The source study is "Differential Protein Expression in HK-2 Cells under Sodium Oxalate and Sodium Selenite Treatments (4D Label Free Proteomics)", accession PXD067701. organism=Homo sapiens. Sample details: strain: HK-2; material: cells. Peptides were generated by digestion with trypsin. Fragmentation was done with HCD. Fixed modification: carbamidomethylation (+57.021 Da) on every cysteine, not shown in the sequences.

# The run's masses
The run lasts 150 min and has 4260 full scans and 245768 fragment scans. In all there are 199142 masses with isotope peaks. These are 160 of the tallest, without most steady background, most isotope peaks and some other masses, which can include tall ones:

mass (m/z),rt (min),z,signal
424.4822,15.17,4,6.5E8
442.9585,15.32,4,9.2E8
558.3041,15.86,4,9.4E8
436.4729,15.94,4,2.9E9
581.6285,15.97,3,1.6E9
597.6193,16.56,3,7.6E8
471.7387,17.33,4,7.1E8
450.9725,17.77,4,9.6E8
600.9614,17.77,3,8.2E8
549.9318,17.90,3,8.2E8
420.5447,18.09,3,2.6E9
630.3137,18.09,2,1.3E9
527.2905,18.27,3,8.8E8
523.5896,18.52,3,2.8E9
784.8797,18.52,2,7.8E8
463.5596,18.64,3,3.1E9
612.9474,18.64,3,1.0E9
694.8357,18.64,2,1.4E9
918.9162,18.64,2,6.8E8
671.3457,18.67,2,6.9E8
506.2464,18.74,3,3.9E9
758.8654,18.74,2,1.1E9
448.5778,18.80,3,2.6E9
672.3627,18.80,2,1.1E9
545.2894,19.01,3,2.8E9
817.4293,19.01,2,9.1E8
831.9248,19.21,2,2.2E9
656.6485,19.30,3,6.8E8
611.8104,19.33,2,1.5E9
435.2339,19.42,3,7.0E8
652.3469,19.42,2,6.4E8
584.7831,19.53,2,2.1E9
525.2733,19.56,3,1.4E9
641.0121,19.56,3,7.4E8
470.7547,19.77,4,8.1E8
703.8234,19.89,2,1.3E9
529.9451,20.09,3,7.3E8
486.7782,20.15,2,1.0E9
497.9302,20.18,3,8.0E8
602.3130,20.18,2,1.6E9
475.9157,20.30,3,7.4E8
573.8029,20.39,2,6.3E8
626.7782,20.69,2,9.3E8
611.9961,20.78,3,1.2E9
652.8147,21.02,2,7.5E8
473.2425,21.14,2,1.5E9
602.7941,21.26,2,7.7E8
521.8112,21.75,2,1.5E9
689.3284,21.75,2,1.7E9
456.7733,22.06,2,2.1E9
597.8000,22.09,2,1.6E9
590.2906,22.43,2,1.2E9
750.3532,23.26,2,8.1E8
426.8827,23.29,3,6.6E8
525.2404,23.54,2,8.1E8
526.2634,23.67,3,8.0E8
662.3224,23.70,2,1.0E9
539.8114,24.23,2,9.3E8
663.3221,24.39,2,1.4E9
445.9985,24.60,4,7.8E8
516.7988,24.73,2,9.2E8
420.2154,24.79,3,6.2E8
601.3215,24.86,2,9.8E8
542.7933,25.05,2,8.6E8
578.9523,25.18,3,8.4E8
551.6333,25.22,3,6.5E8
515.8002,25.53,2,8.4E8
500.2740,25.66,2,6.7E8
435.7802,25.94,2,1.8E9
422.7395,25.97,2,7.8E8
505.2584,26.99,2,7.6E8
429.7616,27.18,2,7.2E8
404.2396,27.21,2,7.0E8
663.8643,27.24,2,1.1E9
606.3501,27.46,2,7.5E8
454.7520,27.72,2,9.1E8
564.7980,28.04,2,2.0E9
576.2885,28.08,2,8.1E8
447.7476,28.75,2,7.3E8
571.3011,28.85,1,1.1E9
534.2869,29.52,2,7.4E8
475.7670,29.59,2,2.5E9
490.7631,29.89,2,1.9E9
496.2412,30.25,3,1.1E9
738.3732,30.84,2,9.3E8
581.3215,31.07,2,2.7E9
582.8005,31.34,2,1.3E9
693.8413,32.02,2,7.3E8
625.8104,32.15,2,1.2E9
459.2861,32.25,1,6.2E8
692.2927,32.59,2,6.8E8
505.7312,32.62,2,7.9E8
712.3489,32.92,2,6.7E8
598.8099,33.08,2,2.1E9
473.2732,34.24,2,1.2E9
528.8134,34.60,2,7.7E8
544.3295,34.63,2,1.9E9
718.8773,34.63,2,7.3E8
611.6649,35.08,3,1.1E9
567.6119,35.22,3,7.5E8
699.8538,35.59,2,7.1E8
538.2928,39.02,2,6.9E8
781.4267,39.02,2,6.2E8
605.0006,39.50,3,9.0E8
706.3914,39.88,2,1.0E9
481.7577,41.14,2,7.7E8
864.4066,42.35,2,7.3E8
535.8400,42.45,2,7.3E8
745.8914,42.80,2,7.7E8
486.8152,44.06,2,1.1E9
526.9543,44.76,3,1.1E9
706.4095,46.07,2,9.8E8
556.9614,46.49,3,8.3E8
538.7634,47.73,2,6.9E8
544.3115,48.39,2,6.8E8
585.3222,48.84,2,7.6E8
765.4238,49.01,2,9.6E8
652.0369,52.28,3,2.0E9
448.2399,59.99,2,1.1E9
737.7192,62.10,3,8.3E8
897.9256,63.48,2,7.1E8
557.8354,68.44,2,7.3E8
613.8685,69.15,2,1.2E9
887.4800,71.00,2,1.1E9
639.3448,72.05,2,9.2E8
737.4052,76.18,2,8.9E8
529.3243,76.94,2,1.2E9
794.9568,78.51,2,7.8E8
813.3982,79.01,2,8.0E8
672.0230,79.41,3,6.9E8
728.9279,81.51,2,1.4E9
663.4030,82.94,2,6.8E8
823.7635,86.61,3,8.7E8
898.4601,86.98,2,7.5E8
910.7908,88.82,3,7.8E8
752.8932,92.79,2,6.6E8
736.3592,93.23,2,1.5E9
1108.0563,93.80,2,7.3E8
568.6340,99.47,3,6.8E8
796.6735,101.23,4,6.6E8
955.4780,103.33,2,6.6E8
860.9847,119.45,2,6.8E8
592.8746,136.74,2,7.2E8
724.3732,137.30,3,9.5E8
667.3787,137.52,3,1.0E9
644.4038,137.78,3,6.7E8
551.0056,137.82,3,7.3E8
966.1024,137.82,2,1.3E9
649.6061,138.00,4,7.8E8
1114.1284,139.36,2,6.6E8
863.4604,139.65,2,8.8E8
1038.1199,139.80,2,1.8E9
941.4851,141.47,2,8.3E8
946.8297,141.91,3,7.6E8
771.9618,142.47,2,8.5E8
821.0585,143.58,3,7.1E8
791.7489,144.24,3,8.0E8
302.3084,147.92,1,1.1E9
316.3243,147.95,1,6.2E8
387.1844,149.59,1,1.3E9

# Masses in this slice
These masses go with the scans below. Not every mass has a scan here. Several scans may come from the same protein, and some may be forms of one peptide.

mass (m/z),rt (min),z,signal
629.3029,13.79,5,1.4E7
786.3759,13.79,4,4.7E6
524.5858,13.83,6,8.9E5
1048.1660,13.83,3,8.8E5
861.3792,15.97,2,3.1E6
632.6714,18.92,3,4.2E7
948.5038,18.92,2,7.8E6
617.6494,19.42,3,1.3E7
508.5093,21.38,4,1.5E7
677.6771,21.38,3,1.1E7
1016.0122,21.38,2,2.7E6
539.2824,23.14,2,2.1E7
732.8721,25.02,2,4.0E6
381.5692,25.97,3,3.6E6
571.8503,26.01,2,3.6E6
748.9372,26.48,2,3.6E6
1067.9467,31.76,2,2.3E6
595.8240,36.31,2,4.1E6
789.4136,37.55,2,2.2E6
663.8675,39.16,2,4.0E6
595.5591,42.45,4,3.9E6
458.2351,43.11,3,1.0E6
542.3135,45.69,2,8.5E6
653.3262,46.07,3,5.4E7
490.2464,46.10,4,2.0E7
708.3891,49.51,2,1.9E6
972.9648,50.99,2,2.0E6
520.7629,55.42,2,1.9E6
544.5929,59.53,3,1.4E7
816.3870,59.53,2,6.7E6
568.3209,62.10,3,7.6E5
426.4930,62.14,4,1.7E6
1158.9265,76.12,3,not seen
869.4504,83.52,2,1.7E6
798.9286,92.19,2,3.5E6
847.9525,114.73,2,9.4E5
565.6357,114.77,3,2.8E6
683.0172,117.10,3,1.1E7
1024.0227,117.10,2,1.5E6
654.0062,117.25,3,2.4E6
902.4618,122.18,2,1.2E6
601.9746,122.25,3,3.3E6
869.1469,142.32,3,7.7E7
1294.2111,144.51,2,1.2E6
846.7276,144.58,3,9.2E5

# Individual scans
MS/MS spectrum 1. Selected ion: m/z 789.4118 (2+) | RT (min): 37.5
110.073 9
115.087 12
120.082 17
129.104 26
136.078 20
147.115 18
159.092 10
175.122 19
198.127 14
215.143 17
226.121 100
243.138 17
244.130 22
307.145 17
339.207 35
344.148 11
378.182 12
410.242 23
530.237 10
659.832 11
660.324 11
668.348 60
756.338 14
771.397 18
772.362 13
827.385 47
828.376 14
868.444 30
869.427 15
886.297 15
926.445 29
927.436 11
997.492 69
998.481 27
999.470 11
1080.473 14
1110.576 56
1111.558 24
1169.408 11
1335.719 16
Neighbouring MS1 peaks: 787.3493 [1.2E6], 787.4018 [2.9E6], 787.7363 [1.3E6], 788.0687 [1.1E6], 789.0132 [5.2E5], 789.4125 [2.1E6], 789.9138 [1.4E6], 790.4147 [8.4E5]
Fragment annotation:
m/z 147.115: y1 +K
m/z 307.145: y2 +C
m/z 378.182: y3 +A
m/z 756.338: y6 +NTY
m/z 827.385: y7 +A
m/z 926.445: y8 +V
m/z 997.492: y9 +A
m/z 1110.576: y10 +I
m/z 668.348: y12^2 +PQ
m/z 243.138: b2 +LE
m/z 129.104: y1-H2O
m/z 659.832: y12-NH3^2
m/z 215.143: a2
m/z 198.127: int PQ-CO
m/z 226.121: int PQ
m/z 339.207: int PQI
m/z 410.242: int PQIA
m/z 136.078: imm Y
Call: LEPQIAVANTYACK [99%]

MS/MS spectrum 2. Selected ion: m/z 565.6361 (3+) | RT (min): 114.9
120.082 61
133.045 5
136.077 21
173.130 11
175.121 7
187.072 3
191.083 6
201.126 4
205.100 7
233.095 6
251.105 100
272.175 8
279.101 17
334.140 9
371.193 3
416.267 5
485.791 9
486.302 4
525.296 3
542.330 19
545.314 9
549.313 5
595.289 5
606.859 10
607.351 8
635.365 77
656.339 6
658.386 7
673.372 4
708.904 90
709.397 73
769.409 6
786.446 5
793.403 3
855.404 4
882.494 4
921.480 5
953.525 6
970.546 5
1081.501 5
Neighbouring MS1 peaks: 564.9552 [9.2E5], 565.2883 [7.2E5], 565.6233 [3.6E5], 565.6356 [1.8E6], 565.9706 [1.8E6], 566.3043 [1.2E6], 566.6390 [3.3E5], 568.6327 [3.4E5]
Fragment annotation:
m/z 175.121: y1 +R
m/z 272.175: y2 +P
m/z 673.372: y5 +MNR
m/z 786.446: y6 +L
m/z 485.791: y8^2 +AL
m/z 542.330: y9^2 +I
m/z 606.859: y10^2 +E
m/z 635.365: y11^2 +G
m/z 708.904: y12^2 +F
m/z 279.101: b2 +DY
m/z 525.296: y4-NH3
m/z 656.339: y5-NH3
m/z 769.409: y6-NH3
m/z 882.494: y7-NH3
m/z 953.525: y8-NH3
m/z 251.105: a2
m/z 187.072: int GE
m/z 205.100: int FG
m/z 120.082: imm F
m/z 136.077: imm Y
Call: DYFGEIALLMNRPR [99%]

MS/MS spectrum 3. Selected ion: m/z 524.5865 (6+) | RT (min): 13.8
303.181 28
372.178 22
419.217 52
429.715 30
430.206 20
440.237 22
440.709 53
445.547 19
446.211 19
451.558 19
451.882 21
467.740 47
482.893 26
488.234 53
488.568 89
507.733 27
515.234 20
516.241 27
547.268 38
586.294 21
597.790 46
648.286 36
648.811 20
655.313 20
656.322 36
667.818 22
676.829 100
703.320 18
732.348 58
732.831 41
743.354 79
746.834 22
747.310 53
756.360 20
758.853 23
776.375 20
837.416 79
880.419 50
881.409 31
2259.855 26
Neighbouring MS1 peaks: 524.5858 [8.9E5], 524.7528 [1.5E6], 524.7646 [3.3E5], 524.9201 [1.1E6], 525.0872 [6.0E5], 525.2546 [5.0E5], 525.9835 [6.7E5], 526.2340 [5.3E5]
Fragment annotation:
m/z 303.181: y3 +AGR
m/z 440.237: y4 +H
m/z 656.322: y6 +SE
m/z 743.354: y7 +S
m/z 372.178: y7^2
m/z 880.419: y8 +H
m/z 440.709: y8^2
m/z 547.268: y10^2 +NV
m/z 597.790: y11^2 +T
m/z 676.829: y13^2 +GT
m/z 451.558: y13^3
m/z 776.375: y15^2 +AQ
m/z 586.294: b5
m/z 703.320: b13^2
m/z 746.834: b14^2 +S
m/z 667.818: y13-H2O^2
m/z 732.348: y14-NH3^2
m/z 655.313: b6-H2O
m/z 756.360: b7-H2O
Call: NVKEDSTADDSKDSVAQGTTNVHSSEHAGR [90%]

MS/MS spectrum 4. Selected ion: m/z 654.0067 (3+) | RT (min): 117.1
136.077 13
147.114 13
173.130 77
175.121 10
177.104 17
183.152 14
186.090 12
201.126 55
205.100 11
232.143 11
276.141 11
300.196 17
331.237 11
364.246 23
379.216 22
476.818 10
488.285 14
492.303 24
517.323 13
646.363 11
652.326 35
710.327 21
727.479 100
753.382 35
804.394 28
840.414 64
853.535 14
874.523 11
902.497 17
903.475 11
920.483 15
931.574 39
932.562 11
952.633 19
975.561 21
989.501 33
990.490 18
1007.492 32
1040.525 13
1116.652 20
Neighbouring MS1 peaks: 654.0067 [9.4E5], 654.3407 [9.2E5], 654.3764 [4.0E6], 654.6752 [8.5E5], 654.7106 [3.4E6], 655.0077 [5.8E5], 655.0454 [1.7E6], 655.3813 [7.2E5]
Fragment annotation:
m/z 175.121: y1 +R
m/z 232.143: y2 +G
m/z 379.216: y3 +F
m/z 492.303: y4 +L
m/z 652.326: y5 +C
m/z 753.382: y6 +T
m/z 840.414: y7 +S
m/z 1040.525: y9 +SL
m/z 710.327: b7
m/z 920.483: b9 +PL
m/z 1007.492: b10 +S
m/z 989.501: b10-H2O
Call: GVDGPHFPLSLSTCLFGR [99%]

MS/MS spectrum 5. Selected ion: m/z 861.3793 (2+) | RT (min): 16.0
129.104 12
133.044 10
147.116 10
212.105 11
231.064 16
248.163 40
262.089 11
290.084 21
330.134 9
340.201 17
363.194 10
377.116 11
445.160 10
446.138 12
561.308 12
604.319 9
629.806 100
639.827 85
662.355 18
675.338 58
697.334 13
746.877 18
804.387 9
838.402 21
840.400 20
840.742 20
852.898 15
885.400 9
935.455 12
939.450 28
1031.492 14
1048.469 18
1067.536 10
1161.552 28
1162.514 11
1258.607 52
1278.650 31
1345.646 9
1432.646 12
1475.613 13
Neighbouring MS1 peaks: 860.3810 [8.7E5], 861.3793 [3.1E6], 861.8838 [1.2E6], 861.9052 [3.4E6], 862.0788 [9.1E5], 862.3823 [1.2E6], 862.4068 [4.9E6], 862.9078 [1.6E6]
Fragment annotation:
m/z 561.308: y5
m/z 662.355: y6 +T
m/z 935.455: y9 +SAD
m/z 1161.552: y11 +PE
m/z 1258.607: y12 +P
m/z 629.806: y12^2
m/z 1345.646: y13 +S
m/z 290.084: b2 +CE
m/z 377.116: b3 +S
m/z 446.138: b4-H2O
m/z 133.044: a1
m/z 262.089: a2
Call: CESSPPESADTPTSTR [99%]

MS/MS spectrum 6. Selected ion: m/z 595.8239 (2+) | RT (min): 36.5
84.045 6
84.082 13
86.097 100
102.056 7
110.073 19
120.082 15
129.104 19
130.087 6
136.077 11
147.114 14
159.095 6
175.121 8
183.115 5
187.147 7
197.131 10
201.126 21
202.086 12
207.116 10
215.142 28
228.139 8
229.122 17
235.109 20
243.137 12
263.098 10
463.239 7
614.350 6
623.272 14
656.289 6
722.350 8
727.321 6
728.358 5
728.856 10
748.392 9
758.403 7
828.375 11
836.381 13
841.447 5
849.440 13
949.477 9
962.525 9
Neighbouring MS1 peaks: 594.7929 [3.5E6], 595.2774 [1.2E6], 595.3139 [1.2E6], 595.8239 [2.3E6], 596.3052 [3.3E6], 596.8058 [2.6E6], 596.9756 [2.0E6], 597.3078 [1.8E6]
Fragment annotation:
m/z 147.114: y1 +K
m/z 748.392: y7
m/z 849.440: y8 +T
m/z 962.525: y9 +L
m/z 229.122: b2 +LD
m/z 129.104: y1-H2O
m/z 130.087: y1-NH3
m/z 201.126: a2
m/z 84.045: imm E-H2O
m/z 84.082: imm K-NH3
m/z 86.097: imm L/I
m/z 102.056: imm E
Call: LDLTENLTGSK [90%]

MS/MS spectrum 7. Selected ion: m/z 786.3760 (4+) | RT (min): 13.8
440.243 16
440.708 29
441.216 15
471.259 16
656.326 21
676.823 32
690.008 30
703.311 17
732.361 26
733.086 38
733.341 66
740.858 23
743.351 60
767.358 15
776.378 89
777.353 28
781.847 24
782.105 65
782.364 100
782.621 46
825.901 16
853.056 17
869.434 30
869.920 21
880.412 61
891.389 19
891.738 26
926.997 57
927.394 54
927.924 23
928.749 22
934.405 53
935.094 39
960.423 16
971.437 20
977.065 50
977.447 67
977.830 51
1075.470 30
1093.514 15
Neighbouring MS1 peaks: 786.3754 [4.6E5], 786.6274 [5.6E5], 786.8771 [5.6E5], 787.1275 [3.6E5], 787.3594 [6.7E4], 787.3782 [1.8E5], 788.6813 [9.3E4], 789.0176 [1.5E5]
The same neutral mass as scan 3, in a different charge state and at about the same time. Recurring here: that scan's b13^2, y4, y6, y7, y8, y8^2, y13^2 and y15^2.
Fragment annotation:
m/z 440.243: y4
m/z 656.326: y6 +SE
m/z 743.351: y7 +S
m/z 880.412: y8 +H
m/z 440.708: y8^2
m/z 1093.514: y10 +NV
m/z 676.823: y13^2 +GTT
m/z 740.858: y14^2 +Q
m/z 776.378: y15^2 +A
m/z 825.901: y16^2 +V
m/z 869.434: y17^2 +S
m/z 690.008: y20^3 +SKD
m/z 853.056: y25^3
m/z 891.389: y26^3 +D
m/z 934.405: y27^3 +E
m/z 733.086: y28^4 +K
m/z 471.259: b4
m/z 960.423: b9
m/z 1075.470: b10 +D
m/z 703.311: b13^2 +SKD
m/z 767.358: y15-H2O^2
m/z 781.847: parent-H2O^4
m/z 782.105: parent-NH3^4
m/z 733.341: y28^4 M+1
Call: NVKEDSTADDSKDSVAQGTTNVHSSEHAGR [90%]

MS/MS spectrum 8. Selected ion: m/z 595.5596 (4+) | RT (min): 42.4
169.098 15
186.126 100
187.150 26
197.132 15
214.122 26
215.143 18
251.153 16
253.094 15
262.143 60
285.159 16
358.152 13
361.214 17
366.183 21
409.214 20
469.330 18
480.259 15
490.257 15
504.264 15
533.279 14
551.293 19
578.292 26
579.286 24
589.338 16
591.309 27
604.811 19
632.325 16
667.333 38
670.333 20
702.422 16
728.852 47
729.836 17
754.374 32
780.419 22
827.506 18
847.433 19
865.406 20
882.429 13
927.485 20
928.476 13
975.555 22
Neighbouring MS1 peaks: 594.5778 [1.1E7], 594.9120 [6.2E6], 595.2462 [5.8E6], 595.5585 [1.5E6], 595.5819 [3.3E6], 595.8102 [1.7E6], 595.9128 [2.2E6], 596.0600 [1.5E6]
Fragment annotation:
m/z 504.264: y4
m/z 667.333: y5 +Y
m/z 780.419: y6 +I
m/z 927.485: y7 +F
m/z 251.153: b2 +HL
m/z 604.811: b10^2
m/z 670.333: b11^2 +M
m/z 591.309: parent-NH3^4
Call: HLK[Carbamyl]TKPSDEEMLFIYGHYK [20%]; HLKTK[Carbamyl]PSDEEMLFIYGHYK [15%]; none of these [65%]

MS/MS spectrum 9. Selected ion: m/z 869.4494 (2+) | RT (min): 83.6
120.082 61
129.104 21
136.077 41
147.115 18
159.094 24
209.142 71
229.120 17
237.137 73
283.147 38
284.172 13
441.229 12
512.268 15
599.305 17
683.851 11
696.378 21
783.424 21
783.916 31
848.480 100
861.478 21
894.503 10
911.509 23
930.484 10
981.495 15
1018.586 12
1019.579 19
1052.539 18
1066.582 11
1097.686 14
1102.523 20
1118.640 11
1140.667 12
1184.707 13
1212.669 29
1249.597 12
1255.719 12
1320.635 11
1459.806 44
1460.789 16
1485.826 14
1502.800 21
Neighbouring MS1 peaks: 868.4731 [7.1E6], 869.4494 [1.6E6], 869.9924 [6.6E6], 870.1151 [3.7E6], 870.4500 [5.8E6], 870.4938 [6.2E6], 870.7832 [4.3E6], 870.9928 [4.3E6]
Fragment annotation:
m/z 147.115: y1 +K
m/z 284.172: y2 +H
m/z 599.305: y5 +DTV
m/z 696.378: y6 +P
m/z 129.104: y1-H2O
Call: SLDIEVDGGVGPDTVHK [45%]; none of these [55%]

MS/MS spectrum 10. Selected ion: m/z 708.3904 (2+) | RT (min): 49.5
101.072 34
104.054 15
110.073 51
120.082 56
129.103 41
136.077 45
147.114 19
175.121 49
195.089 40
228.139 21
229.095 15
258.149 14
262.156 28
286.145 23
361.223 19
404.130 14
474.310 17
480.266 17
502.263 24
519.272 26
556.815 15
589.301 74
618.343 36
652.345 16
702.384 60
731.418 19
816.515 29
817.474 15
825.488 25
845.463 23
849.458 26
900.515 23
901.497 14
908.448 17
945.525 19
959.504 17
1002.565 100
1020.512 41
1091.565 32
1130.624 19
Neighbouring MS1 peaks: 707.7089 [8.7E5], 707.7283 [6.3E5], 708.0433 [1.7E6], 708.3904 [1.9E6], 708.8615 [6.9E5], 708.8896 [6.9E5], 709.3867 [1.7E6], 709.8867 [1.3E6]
Fragment annotation:
m/z 175.121: y1 +R
m/z 262.156: y2 +S
m/z 361.223: y3 +V
m/z 474.310: y4 +L
m/z 816.515: y7 +TQL
m/z 945.525: y8 +E
m/z 1002.565: y9 +G
m/z 1130.624: y10 +Q
m/z 286.145: b3 +DGL
m/z 556.815: y10-H2O^2
m/z 258.149: a3
m/z 101.072: imm Q
Call: DGLQGETQLLVSR [99%]

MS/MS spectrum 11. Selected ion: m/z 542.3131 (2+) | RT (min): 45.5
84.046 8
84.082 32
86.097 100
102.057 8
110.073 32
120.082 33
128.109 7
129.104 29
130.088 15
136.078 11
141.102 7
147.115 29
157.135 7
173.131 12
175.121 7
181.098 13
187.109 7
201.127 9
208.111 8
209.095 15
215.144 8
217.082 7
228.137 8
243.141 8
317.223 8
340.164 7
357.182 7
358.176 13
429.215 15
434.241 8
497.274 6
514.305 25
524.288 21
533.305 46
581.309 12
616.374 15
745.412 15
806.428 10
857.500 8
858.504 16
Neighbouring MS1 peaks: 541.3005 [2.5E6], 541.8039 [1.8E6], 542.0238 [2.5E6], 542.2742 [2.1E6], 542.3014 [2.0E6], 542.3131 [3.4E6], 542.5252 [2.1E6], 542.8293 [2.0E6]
Fragment annotation:
m/z 147.115: y1 +K
m/z 317.223: y3 +GL
m/z 616.374: y6 +DLA
m/z 745.412: y7 +E
m/z 858.504: y8 +L
m/z 129.104: y1-H2O
m/z 130.088: y1-NH3
m/z 208.111: b2-H2O
m/z 209.095: b2-NH3
m/z 533.305: parent-H2O^2
m/z 357.182: int DLAG
m/z 84.046: imm E-H2O
m/z 84.082: imm K-NH3
m/z 86.097: imm L/I
m/z 102.057: imm E
Call: QPLEDLAGLK [99%]

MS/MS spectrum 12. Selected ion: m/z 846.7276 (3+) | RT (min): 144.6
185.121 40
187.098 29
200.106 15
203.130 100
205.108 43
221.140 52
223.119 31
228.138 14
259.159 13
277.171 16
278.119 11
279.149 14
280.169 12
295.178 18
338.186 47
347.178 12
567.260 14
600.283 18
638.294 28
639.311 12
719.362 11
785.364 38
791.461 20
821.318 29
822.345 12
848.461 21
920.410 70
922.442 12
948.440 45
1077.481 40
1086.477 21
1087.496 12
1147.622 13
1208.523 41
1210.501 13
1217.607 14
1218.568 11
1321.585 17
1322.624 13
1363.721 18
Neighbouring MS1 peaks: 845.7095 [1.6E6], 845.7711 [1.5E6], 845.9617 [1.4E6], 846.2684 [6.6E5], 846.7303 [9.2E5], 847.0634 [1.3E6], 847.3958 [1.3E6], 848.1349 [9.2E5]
Fragment annotation:
m/z 338.186: y2 +YR
m/z 567.260: y4 +ND
m/z 638.294: y5 +A
m/z 785.364: y6 +F
m/z 948.440: y7 +Y
m/z 1077.481: y8 +E
m/z 1208.523: y9 +M
m/z 1321.585: y10 +L
m/z 821.318: b7
m/z 920.410: b8 +V
m/z 1086.477: b10-H2O
Call: CPTDFAEVPSILMEYFANDYR [90%]

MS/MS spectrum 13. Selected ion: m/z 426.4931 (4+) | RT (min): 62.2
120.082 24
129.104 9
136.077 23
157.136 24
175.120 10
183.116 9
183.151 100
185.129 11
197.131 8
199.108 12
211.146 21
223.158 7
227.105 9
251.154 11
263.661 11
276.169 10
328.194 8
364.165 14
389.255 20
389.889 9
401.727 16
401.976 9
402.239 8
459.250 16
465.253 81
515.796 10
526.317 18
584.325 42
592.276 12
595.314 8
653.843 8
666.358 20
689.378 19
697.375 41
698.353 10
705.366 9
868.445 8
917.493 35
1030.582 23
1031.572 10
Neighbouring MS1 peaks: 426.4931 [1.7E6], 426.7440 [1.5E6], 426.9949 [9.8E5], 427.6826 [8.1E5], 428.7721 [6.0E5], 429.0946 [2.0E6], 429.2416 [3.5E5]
Fragment annotation:
m/z 175.120: y1 +R
m/z 276.169: y2 +T
m/z 389.255: y3 +L
m/z 526.317: y4 +H
m/z 263.661: y4^2
m/z 689.378: y5 +Y
m/z 917.493: y7 +DI
m/z 459.250: y7^2
m/z 1030.582: y8 +I
m/z 515.796: y8^2
m/z 584.325: y9^2 +H
m/z 389.889: y9^3
m/z 697.375: y11^2 +PE
m/z 465.253: y11^3
m/z 401.727: y13^4 +PI
m/z 197.131: b2 +VP
m/z 183.151: int PI-CO
m/z 199.108: int PE-CO
m/z 211.146: int PI
m/z 223.158: int HI-CO
m/z 227.105: int PE
m/z 251.154: int HI
m/z 364.165: int PEH
m/z 592.276: int PEHID
m/z 705.366: int PEHIDI
m/z 136.077: imm Y
m/z 401.976: y13^4 M+1
Call: VPIPEHIDIYHLTR [99%]

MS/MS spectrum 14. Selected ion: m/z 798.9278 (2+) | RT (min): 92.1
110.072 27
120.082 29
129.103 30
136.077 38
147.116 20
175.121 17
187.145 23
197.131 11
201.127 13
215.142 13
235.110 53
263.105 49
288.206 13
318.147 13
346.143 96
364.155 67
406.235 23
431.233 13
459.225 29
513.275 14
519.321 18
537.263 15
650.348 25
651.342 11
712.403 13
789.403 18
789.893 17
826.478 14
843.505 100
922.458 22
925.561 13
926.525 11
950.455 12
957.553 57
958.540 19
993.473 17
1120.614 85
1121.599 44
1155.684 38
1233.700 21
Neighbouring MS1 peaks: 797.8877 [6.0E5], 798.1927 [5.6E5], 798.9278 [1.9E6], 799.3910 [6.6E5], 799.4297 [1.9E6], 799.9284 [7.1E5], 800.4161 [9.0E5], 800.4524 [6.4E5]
Fragment annotation:
m/z 147.116: y1 +K
m/z 406.235: y4 +TAS
m/z 519.321: y5 +L
m/z 843.505: y8 +PNL
m/z 957.553: y9 +N
m/z 1120.614: y10 +Y
m/z 1233.700: y11 +I
m/z 263.105: b2 +DF
m/z 364.155: b3 +T
m/z 129.103: y1-H2O
m/z 826.478: y8-NH3
m/z 346.143: b3-H2O
m/z 235.110: a2
m/z 187.145: int TI-CO
m/z 197.131: int TI-H2O
m/z 215.142: int TI
m/z 120.082: imm F
m/z 136.077: imm Y
Call: DFTIYNPNLLTASK [99%]

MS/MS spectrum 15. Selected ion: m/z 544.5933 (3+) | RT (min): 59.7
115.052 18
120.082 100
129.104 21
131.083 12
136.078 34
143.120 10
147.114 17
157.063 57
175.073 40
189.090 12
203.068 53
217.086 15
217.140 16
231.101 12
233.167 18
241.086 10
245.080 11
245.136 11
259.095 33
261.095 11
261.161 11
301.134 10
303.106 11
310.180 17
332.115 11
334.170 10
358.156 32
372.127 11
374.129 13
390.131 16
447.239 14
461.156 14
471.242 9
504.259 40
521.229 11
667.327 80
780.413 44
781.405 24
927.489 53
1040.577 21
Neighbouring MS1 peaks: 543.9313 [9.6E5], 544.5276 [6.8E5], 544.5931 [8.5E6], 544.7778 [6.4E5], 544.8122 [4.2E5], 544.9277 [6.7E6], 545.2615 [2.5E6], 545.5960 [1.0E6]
Fragment annotation:
m/z 147.114: y1 +K
m/z 310.180: y2 +Y
m/z 447.239: y3 +H
m/z 504.259: y4 +G
m/z 667.327: y5 +Y
m/z 334.170: y5^2
m/z 780.413: y6 +I
m/z 927.489: y7 +F
m/z 1040.577: y8 +L
m/z 203.068: b2 +SD
m/z 332.115: b3 +E
m/z 461.156: b4 +E
m/z 129.104: y1-H2O
m/z 175.073: a2
m/z 217.086: int DE-CO
m/z 217.140: int ML-CO
m/z 231.101: int EE-CO
m/z 233.167: int LF-CO
m/z 241.086: int EE-H2O
m/z 245.080: int DE
m/z 245.136: int ML
m/z 259.095: int EE
m/z 261.095: int EM
m/z 261.161: int LF
m/z 301.134: int HY
m/z 358.156: int YGH
m/z 471.242: int IYGH
m/z 120.082: imm F
m/z 136.078: imm Y
Call: SDEEMLFIYGHYK [99%]

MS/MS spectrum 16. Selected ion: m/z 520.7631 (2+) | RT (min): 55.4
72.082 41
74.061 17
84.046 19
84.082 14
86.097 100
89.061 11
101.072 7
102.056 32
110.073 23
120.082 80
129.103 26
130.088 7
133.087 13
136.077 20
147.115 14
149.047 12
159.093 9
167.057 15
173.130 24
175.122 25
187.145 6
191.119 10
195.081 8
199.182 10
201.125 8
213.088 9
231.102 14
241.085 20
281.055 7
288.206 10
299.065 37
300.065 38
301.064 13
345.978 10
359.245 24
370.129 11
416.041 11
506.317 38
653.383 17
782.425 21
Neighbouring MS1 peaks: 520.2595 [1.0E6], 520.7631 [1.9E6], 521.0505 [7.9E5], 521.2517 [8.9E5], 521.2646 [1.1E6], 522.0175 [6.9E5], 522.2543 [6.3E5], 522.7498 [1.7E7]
Fragment annotation:
m/z 175.122: y1 +R
m/z 288.206: y2 +L
m/z 359.245: y3 +A
m/z 506.317: y4 +F
m/z 653.383: y5 +F
m/z 782.425: y6 +E
m/z 241.085: b2-H2O
m/z 370.129: b3-H2O
m/z 102.056: a1
m/z 231.102: a2
m/z 84.046: imm E-H2O
m/z 86.097: imm L/I
m/z 120.082: imm F
Call: EEEFFALR [99%]

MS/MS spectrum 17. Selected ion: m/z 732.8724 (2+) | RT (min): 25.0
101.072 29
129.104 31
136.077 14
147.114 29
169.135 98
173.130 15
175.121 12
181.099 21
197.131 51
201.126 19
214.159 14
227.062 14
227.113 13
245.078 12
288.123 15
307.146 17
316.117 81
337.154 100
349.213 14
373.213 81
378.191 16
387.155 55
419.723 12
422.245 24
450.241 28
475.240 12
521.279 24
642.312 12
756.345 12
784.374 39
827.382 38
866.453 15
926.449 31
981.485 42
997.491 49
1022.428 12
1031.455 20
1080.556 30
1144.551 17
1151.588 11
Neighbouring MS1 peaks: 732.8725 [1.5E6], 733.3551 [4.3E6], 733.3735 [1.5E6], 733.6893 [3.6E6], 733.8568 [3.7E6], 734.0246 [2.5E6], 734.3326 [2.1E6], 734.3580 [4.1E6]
Relative to scan 1, this peptide measures about 113.08 Da lighter. The peaks in common include scan 1's y1, y2, y3, y6, y7, y8 and y9.
Fragment annotation:
m/z 147.114: y1 +K
m/z 307.146: y2 +C
m/z 378.191: y3 +A
m/z 756.345: y6 +NTY
m/z 827.382: y7 +A
m/z 926.449: y8 +V
m/z 997.491: y9 +A
m/z 129.104: y1-H2O
m/z 337.154: b3-H2O
m/z 450.241: b4-H2O
m/z 521.279: b5-H2O
m/z 101.072: imm Q
m/z 136.077: imm Y
Call: EPQIAVANTYACK [99%]

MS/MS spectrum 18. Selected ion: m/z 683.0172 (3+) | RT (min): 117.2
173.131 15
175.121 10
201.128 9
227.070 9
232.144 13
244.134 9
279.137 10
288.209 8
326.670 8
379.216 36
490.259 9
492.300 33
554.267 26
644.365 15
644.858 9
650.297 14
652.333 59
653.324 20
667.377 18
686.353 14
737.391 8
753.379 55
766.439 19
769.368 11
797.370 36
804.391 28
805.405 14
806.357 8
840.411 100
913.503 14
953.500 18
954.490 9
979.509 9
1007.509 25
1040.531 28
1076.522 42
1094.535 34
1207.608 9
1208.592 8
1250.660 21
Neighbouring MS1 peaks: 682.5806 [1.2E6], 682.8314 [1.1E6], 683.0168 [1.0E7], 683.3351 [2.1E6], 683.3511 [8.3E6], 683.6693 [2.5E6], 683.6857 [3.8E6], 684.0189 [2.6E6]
Against scan 4, the neutral mass is about 87.03 Da heavier. Shared peaks include scan 4's y1, y2, y3, y4, y5, y6, y7 and y9. Shifted by that mass: that scan's b7 to 797.370 (b8 here), b9 to 1007.509 (b10 here), b10 to 1094.535 (b11 here).
Fragment annotation:
m/z 175.121: y1 +R
m/z 232.144: y2 +G
m/z 379.216: y3 +F
m/z 492.300: y4 +L
m/z 652.333: y5 +C
m/z 326.670: y5^2
m/z 753.379: y6 +T
m/z 840.411: y7 +S
m/z 953.500: y8 +L
m/z 1040.531: y9 +S
m/z 1250.660: y11 +PL
m/z 244.134: b3 +SGV
m/z 650.297: b7
m/z 797.370: b8 +F
m/z 1007.509: b10 +PL
m/z 1094.535: b11 +S
m/z 1207.608: b12 +L
m/z 1076.522: b11-H2O
m/z 769.368: b15-H2O^2
m/z 979.509: a10
m/z 173.131: int LS-CO
m/z 201.128: int LS
Call: SGVDGPHFPLSLSTCLFGR [99%]

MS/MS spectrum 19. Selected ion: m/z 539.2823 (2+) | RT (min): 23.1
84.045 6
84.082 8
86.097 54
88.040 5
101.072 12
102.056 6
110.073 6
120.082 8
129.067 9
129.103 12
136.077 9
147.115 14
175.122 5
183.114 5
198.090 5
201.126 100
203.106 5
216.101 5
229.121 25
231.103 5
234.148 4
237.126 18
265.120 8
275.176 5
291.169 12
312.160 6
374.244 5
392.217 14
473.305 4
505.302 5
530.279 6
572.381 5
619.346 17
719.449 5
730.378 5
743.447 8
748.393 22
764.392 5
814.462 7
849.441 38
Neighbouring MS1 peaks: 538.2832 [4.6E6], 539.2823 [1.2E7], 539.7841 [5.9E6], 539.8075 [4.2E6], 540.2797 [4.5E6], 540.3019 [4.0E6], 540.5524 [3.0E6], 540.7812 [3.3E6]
Against scan 6, the neutral mass is about 113.08 Da lighter. Shared peaks include that scan's y1, y7 and y8.
Fragment annotation:
m/z 147.115: y1 +K
m/z 234.148: y2 +S
m/z 291.169: y3 +G
m/z 392.217: y4 +T
m/z 505.302: y5 +L
m/z 619.346: y6 +N
m/z 748.393: y7 +E
m/z 849.441: y8 +T
m/z 229.121: b2 +DL
m/z 129.103: y1-H2O
m/z 730.378: y7-H2O
m/z 312.160: b3-H2O
m/z 88.040: a1
m/z 201.126: a2
m/z 530.279: parent-H2O^2
m/z 84.045: imm E-H2O
m/z 84.082: imm K-NH3
m/z 86.097: imm L/I
m/z 102.056: imm E
Call: DLTENLTGSK [99%]

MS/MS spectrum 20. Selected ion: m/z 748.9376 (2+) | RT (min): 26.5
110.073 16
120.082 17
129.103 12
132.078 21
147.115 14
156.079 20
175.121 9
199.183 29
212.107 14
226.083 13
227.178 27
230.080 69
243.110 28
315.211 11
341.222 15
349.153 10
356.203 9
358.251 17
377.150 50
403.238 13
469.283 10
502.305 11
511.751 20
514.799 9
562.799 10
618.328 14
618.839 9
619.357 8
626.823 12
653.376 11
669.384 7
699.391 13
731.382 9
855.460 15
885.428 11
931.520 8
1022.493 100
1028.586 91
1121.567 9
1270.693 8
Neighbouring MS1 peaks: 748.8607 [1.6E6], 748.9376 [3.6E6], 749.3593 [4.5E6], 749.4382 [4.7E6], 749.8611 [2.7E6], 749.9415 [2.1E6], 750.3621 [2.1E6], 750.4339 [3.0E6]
Fragment annotation:
m/z 147.115: y1 +K
m/z 403.238: y4 +ANA
m/z 502.305: y5 +V
m/z 1028.586: y10
m/z 514.799: y10^2
m/z 1270.693: y12 +NQ
m/z 227.178: b2 +IL
m/z 341.222: b3 +N
m/z 469.283: b4 +Q
m/z 653.376: b6 +PS
m/z 129.103: y1-H2O
m/z 199.183: a2
Call: ILNQPSTQIVANAK [90%]

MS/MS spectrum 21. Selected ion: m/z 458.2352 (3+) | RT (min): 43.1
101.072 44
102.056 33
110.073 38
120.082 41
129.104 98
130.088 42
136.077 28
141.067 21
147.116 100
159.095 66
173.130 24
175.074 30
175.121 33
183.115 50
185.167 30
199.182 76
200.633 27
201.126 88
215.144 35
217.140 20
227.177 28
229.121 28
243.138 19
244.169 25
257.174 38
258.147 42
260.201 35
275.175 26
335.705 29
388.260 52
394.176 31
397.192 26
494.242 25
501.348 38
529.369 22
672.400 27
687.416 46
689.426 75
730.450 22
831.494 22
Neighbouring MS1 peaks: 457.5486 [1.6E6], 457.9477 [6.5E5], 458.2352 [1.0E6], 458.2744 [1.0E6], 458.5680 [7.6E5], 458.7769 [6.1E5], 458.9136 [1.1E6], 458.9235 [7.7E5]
Fragment annotation: -
Call: no peptide assigned

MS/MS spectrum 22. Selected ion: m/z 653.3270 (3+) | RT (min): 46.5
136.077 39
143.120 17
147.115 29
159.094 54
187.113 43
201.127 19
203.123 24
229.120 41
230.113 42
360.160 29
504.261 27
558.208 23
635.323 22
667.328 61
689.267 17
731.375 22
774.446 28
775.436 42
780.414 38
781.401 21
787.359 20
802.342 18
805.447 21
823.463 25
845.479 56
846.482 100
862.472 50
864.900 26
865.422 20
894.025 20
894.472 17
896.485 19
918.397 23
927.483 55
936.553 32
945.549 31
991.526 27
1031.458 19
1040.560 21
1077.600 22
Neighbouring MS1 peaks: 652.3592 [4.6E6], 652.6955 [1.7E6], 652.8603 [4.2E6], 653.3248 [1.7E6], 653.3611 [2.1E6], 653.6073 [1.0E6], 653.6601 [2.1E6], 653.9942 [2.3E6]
Relative to scan 15, this peptide measures about 326.20 Da heavier. Shared peaks include that scan's y1, y4, y5, y6, y7 and y8. Shifted by that mass: that scan's b4 to 787.359 (b7 here).
Fragment annotation:
m/z 147.115: y1 +K
m/z 504.261: y4 +GHY
m/z 667.328: y5 +Y
m/z 780.414: y6 +I
m/z 927.483: y7 +F
m/z 1040.560: y8 +L
m/z 864.900: y14^2
m/z 787.359: b7
m/z 918.397: b8 +M
m/z 558.208: int PSDEE
m/z 136.077: imm Y
Call: TKPSDEEMLFIYGHYK [99%]

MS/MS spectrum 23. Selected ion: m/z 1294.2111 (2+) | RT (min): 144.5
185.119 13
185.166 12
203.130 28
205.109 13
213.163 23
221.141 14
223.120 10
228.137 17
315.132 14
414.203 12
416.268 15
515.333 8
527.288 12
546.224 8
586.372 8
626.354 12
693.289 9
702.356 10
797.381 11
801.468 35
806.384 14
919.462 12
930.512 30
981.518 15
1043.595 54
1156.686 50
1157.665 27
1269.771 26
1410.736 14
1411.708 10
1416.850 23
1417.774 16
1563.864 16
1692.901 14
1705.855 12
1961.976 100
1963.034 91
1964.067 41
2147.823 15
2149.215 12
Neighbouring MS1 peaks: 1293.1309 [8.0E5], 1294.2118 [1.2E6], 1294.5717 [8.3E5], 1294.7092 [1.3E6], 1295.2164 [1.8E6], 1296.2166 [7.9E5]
Fragment annotation:
m/z 416.268: y3 +LQR
m/z 515.333: y4 +V
m/z 586.372: y5 +A
m/z 801.468: y8 +GSA
m/z 930.512: y9 +E
m/z 1043.595: y10 +L
m/z 1156.686: y11 +I
m/z 1269.771: y12 +I
m/z 1416.850: y13 +F
m/z 1563.864: y14 +F
m/z 1692.901: y15 +E
m/z 981.518: y18^2 +PGD
m/z 213.163: b2 +IV
m/z 626.354: b6
m/z 185.166: a2
m/z 315.132: int QGE
m/z 414.203: int VQGE
m/z 546.224: int PGDEF
Call: IVVQGEPGDEFFIILEGSAAVLQR [99%]

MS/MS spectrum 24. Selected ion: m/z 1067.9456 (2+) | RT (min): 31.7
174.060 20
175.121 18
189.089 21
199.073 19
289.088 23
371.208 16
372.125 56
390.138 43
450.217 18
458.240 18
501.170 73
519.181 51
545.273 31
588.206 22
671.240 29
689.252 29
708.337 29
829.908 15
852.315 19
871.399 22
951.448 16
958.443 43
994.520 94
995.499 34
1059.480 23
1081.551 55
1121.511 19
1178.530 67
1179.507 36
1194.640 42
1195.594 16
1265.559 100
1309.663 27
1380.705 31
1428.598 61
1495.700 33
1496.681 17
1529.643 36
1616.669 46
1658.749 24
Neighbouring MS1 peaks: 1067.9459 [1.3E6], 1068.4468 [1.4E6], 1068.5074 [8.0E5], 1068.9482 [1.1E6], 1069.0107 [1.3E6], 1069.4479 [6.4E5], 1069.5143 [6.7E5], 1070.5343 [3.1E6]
Fragment annotation:
m/z 371.208: y3 +HSK
m/z 458.240: y4 +S
m/z 545.273: y5 +S
m/z 708.337: y6 +Y
m/z 871.399: y7 +Y
m/z 958.443: y8 +S
m/z 1121.511: y9 +Y
m/z 1178.530: y10 +G
m/z 1265.559: y11 +S
m/z 1428.598: y12 +Y
m/z 1529.643: y13 +T
m/z 174.060: b1 +[Acetyl]-M
m/z 289.088: b2 +D
m/z 390.138: b3 +T
m/z 519.181: b4 +E
m/z 372.125: b3-H2O
m/z 501.170: b4-H2O
m/z 588.206: b5-H2O
m/z 689.252: b6-H2O
m/z 852.315: b7-H2O
m/z 189.089: int ST
Call: [Acetyl]-MDTESTYSGYSYYSSHSK [99%]

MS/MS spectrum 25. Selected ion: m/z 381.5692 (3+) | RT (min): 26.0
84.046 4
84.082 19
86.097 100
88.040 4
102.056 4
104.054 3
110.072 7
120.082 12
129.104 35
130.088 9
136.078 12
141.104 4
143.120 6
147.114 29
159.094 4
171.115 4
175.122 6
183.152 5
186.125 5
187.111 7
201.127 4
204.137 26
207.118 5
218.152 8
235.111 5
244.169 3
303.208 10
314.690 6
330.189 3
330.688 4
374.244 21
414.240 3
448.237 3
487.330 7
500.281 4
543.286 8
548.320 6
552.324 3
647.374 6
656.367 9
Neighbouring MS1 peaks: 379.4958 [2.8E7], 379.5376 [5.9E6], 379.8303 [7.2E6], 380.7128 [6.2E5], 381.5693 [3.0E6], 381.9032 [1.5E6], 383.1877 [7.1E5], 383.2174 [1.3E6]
Fragment annotation:
m/z 147.114: y1 +K
m/z 204.137: y2 +G
m/z 303.208: y3 +V
m/z 374.244: y4 +A
m/z 487.330: y5 +L
m/z 244.169: y5^2
m/z 414.240: b4
m/z 543.286: b5 +E
m/z 656.367: b6 +L
m/z 130.088: y1-NH3
m/z 186.125: y2-H2O
m/z 187.111: y2-NH3
m/z 129.104: a2
m/z 143.120: int AV-CO
m/z 171.115: int AV
m/z 500.281: int KEEL
m/z 84.046: imm E-H2O
m/z 84.082: imm K-NH3
m/z 86.097: imm L/I
m/z 102.056: imm E
Call: GVKEELLAVGK [99%]

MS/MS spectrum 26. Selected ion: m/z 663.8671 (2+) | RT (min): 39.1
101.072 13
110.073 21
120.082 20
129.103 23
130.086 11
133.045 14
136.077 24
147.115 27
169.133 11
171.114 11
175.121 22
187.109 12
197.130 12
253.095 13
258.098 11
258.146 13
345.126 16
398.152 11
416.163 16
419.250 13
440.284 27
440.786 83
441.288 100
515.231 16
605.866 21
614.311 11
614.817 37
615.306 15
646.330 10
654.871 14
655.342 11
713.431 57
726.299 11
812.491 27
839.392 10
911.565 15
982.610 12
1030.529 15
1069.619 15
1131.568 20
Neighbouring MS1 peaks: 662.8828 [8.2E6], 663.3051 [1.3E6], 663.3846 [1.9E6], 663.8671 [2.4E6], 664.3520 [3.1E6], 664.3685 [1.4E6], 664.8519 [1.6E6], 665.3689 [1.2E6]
Fragment annotation:
m/z 147.115: y1 +K
m/z 713.431: y6
m/z 812.491: y7 +V
m/z 911.565: y8 +V
m/z 982.610: y9 +A
m/z 1069.619: y10 +S
m/z 258.098: b2 +CP
m/z 345.126: b3 +S
m/z 416.163: b4 +A
m/z 515.231: b5 +V
m/z 614.311: b6 +V
m/z 129.103: y1-H2O
m/z 130.086: y1-NH3
m/z 258.146: y2-NH3
m/z 398.152: b4-H2O
m/z 133.045: a1
m/z 654.871: parent-H2O^2
m/z 655.342: parent-NH3^2
m/z 101.072: imm Q
Call: CPSAVVPVELQK [99%]

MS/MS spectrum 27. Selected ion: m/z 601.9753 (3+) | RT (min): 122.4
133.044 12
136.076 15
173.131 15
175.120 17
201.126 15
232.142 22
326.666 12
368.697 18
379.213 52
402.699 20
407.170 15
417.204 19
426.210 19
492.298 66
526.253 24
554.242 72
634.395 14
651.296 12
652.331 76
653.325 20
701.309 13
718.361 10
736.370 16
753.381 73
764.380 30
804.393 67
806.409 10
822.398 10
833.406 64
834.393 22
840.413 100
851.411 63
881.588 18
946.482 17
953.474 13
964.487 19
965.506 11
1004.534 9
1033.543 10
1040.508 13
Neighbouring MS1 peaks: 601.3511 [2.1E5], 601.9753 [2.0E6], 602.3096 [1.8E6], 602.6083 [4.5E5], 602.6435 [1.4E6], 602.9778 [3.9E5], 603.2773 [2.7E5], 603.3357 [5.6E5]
Compared with scan 4, this peptide measures about 156.09 Da lighter. The peaks in common include scan 4's y1, y2, y3, y4, y5, y6 and y7. Shifted by that mass: that scan's b7 to 554.242 (b5 here), b9 to 764.380 (b7 here), b10 to 851.411 (b8 here).
Fragment annotation:
m/z 175.120: y1 +R
m/z 232.142: y2 +G
m/z 379.213: y3 +F
m/z 492.298: y4 +L
m/z 652.331: y5 +C
m/z 326.666: y5^2
m/z 753.381: y6 +T
m/z 840.413: y7 +S
m/z 407.170: b4
m/z 554.242: b5 +F
m/z 651.296: b6 +P
m/z 764.380: b7 +L
m/z 851.411: b8 +S
m/z 426.210: b8^2
m/z 964.487: b9 +L
m/z 822.398: y7-H2O
m/z 833.406: b8-H2O
m/z 417.204: b8-H2O^2
m/z 946.482: b9-H2O
m/z 173.131: int LS-CO
m/z 201.126: int LS
m/z 133.044: imm C(cam)
Call: DGPHFPLSLSTCLFGR [99%]

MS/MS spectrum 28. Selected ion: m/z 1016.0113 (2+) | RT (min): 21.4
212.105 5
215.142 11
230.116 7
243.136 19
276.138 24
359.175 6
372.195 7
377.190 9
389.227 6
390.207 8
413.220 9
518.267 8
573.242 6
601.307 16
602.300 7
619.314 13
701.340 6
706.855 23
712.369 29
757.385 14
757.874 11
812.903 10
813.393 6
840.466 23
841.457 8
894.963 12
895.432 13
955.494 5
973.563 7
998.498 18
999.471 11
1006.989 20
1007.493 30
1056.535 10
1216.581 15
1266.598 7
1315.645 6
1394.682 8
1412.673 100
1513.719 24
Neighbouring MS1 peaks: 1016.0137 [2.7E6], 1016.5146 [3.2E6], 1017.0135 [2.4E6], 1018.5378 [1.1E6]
Fragment annotation:
m/z 413.220: y3 +HEK
m/z 712.369: y6 +PTT
m/z 840.466: y7 +K
m/z 955.494: y8 +D
m/z 1056.535: y9 +T
m/z 1216.581: y10 +C
m/z 1315.645: y11 +V
m/z 706.855: y12^2 +P
m/z 757.385: y13^2 +T
m/z 243.136: b2 +EL
m/z 390.207: b3 +F
m/z 518.267: b4 +Q
m/z 619.314: b5 +T
m/z 1394.682: y12-H2O
m/z 812.903: y14-NH3^2
m/z 372.195: b3-H2O
m/z 601.307: b5-H2O
m/z 215.142: a2
m/z 1006.989: parent-H2O^2
m/z 1007.493: parent-NH3^2
m/z 212.105: int QT-H2O
m/z 230.116: int QT
m/z 276.138: int FQ
m/z 573.242: int PVCTD
m/z 701.340: int PVCTDK
Call: ELFQTPVCTDKPTTHEK [99%]

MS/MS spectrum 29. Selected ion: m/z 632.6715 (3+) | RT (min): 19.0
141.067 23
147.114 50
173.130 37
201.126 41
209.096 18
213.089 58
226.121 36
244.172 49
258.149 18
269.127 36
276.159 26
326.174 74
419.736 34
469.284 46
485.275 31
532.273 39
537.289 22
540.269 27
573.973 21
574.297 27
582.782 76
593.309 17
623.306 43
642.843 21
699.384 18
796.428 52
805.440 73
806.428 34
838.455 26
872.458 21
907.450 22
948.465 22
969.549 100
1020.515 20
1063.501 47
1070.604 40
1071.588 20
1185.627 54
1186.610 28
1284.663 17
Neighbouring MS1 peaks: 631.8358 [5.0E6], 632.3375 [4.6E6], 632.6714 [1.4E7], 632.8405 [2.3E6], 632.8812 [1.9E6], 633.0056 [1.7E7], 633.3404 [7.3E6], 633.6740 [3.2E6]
Fragment annotation:
m/z 147.114: y1 +K
m/z 244.172: y2 +P
m/z 469.284: y4 +PQ
m/z 969.549: y9
m/z 485.275: y9^2
m/z 1070.604: y10 +T
m/z 1185.627: y11 +D
m/z 593.309: y11^2
m/z 1284.663: y12 +V
m/z 642.843: y12^2
m/z 699.384: y13^2 +L
m/z 805.440: y15^2 +PD
m/z 537.289: y15^3
m/z 796.428: y15-H2O^2
m/z 141.067: b2-H2O
m/z 269.127: b3-H2O
m/z 326.174: int PDL
m/z 540.269: int PDLVD
Call: ASQPDLVDTPTSSKPQPK [90%]

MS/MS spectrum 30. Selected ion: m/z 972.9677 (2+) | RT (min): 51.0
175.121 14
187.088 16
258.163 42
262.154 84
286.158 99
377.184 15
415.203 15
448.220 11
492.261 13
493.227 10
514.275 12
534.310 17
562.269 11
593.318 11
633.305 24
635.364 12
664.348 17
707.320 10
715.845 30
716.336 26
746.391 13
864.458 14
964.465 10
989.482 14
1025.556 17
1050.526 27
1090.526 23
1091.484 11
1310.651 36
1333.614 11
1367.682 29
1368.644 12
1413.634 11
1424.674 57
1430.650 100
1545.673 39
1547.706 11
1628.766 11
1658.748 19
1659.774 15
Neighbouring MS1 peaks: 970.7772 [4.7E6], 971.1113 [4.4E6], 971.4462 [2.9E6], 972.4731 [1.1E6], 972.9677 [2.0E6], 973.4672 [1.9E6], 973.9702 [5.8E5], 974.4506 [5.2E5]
Fragment annotation:
m/z 175.121: y1 +R
m/z 492.261: y4 +GPY
m/z 593.318: y5 +T
m/z 664.348: y6 +A
m/z 864.458: y8 +TV
m/z 1050.526: y10 +GE
m/z 1310.651: y12 +PY
m/z 1367.682: y13 +G
m/z 1424.674: y14 +G
m/z 1628.766: y16 +GF
m/z 746.391: y7-NH3
Call: GVCGFGGPYGETVATGPYR [99%]

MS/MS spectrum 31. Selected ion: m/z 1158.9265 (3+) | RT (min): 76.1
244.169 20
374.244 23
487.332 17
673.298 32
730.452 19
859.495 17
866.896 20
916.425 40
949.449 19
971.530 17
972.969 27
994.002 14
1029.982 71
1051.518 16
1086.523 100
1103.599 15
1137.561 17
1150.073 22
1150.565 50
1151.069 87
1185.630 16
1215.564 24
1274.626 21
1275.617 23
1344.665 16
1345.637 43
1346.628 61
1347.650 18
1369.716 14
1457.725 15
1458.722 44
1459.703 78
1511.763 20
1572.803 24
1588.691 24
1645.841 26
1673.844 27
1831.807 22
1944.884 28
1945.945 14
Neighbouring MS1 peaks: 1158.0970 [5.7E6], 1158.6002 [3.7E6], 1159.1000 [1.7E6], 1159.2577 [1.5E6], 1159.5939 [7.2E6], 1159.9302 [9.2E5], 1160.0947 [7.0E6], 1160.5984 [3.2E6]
Fragment annotation:
m/z 971.530: y9
m/z 1185.630: y11 +VN[Deamidated]
m/z 1511.763: y14 +PTQ
m/z 1150.073: y21^2
m/z 1945.945: b17-H2O
m/z 1150.565: y21^2 M+1
m/z 1151.069: y21^2 M+2
Call: IEIHEQEAILHNFSSTNPTQVN[Deamidated]GSVIDEPVR [55%]; none of these [45%]

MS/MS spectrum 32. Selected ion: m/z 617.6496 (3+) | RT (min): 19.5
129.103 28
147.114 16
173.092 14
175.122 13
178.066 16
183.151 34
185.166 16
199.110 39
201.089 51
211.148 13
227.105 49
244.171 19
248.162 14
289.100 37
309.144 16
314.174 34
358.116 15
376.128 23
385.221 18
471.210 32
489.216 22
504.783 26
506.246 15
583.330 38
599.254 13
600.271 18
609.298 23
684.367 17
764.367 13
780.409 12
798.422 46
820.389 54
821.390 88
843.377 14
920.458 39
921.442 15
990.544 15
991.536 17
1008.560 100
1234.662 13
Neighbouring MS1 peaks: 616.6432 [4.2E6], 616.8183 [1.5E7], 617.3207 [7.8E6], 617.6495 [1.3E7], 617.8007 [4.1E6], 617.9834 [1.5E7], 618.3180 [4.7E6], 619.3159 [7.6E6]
Fragment annotation:
m/z 147.114: y1 +K
m/z 248.162: y2 +T
m/z 385.221: y3 +H
m/z 583.330: y5 +PT
m/z 684.367: y6 +T
m/z 798.422: y7 +N
m/z 1008.560: y9 +PI
m/z 504.783: y9^2
m/z 1234.662: y11 +PE
m/z 289.100: b2 +CQ
m/z 376.128: b3 +S
m/z 489.216: b4 +L
m/z 843.377: b7 +QPE
m/z 129.103: y1-H2O
m/z 780.409: y7-H2O
m/z 990.544: y9-H2O
m/z 991.536: y9-NH3
m/z 358.116: b3-H2O
m/z 471.210: b4-H2O
m/z 183.151: int PI-CO
m/z 199.110: int TP
m/z 211.148: int PI
m/z 227.105: int PE
Call: CQSLQPEPINTPTHTK [99%]

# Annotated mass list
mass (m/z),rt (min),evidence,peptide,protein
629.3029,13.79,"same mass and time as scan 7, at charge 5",NVKEDSTADDSKDSVAQGTTNVHSSEHAGR,MKI67
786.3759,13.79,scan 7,NVKEDSTADDSKDSVAQGTTNVHSSEHAGR,MKI67
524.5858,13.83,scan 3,NVKEDSTADDSKDSVAQGTTNVHSSEHAGR,MKI67
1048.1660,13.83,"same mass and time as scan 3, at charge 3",NVKEDSTADDSKDSVAQGTTNVHSSEHAGR,MKI67
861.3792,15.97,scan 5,CESSPPESADTPTSTR,MKI67
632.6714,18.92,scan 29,ASQPDLVDTPTSSKPQPK,MKI67
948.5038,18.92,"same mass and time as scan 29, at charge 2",ASQPDLVDTPTSSKPQPK,MKI67
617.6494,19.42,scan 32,CQSLQPEPINTPTHTK,MKI67
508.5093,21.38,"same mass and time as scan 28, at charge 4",ELFQTPVCTDKPTTHEK,MKI67
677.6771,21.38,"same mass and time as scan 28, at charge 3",ELFQTPVCTDKPTTHEK,MKI67
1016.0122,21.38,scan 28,ELFQTPVCTDKPTTHEK,MKI67
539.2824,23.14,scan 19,DLTENLTGSK,MKI67
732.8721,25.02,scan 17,EPQIAVANTYACK,PLIN2
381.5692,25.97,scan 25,GVKEELLAVGK,MKI67
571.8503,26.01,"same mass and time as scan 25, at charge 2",GVKEELLAVGK,MKI67
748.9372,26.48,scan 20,ILNQPSTQIVANAK,PLIN2
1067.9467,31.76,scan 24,[Acetyl]-MDTESTYSGYSYYSSHSK,VANGL1
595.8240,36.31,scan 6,LDLTENLTGSK,MKI67
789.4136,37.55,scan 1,LEPQIAVANTYACK,PLIN2
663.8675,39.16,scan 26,CPSAVVPVELQK,FAM120A
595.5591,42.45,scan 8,HLK[Carbamyl]TKPSDEEMLFIYGHYK (only a guess),"DBI, if the peptide is right"
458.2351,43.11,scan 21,unknown,-
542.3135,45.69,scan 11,QPLEDLAGLK,MKI67
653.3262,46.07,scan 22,TKPSDEEMLFIYGHYK,DBI
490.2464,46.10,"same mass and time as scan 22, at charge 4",TKPSDEEMLFIYGHYK,DBI
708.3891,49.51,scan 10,DGLQGETQLLVSR,MKI67
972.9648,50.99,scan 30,GVCGFGGPYGETVATGPYR,FAM120A
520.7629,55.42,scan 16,EEEFFALR,MKI67
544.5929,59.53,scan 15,SDEEMLFIYGHYK,DBI
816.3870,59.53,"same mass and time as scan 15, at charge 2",SDEEMLFIYGHYK,DBI
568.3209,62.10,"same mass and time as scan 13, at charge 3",VPIPEHIDIYHLTR,ABCF2
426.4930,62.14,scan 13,VPIPEHIDIYHLTR,ABCF2
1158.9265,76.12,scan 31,IEIHEQEAILHNFSSTNPTQVN[Deamidated]GSVIDEPVR (uncertain),"MKI67, if the peptide is right"
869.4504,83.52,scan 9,SLDIEVDGGVGPDTVHK (only a guess),"RPE, if the peptide is right"
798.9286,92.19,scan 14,DFTIYNPNLLTASK,VANGL1
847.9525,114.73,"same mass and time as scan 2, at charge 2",DYFGEIALLMNRPR,PRKAR1A
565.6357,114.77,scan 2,DYFGEIALLMNRPR,PRKAR1A
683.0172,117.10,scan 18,SGVDGPHFPLSLSTCLFGR,MKI67
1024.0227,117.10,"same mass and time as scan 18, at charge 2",SGVDGPHFPLSLSTCLFGR,MKI67
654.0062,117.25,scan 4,GVDGPHFPLSLSTCLFGR,MKI67
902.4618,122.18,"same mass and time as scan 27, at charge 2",DGPHFPLSLSTCLFGR,MKI67
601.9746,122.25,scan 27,DGPHFPLSLSTCLFGR,MKI67
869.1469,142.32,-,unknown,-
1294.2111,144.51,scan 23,IVVQGEPGDEFFIILEGSAAVLQR,PRKAR1A
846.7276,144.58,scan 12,CPTDFAEVPSILMEYFANDYR,MIPEP

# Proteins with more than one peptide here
- Scans 1, 17 and 20: 3 peptides of Perilipin-2 (PLIN2, Q99541). These scans cover residues 72-85 and 96-109 of its 437 residues.
- Scans 2 and 23: 2 peptides of cAMP-dependent protein kinase type I-alpha regulatory subunit (PRKAR1A, P10644). These scans cover residues 282-305 and 322-335 of its 381 residues.
- Scans 3, 4, 5, 6, 7, 10, 11, 16, 18, 19, 25, 27, 28, 29 and 32: 14 peptides of Proliferation marker protein Ki-67 (MKI67, P46013). These scans cover residues 13-31, 161-190, 278-290, 1007-1022, 1033-1043, 1320-1330, 1373-1388, 1462-1488, 1521-1528 and 1739-1756 of its 3256 residues. Scan 31 may belong here too.
- Scans 14 and 24: 2 peptides of Vang-like protein 1 (VANGL1, Q8TAA9). These scans cover residues 1-18 and 286-299 of its 524 residues.
- Scans 15 and 22: 2 peptides of Acyl-CoA-binding protein (DBI, P07108). These scans cover residues 18-33 of its 87 residues. Scan 8 may belong here too.
- Scans 26 and 30: 2 peptides of Constitutive coactivator of PPAR-gamma-like protein 1 (FAM120A, Q9NZB2). These scans cover residues 14-25 and 890-908 of its 1118 residues.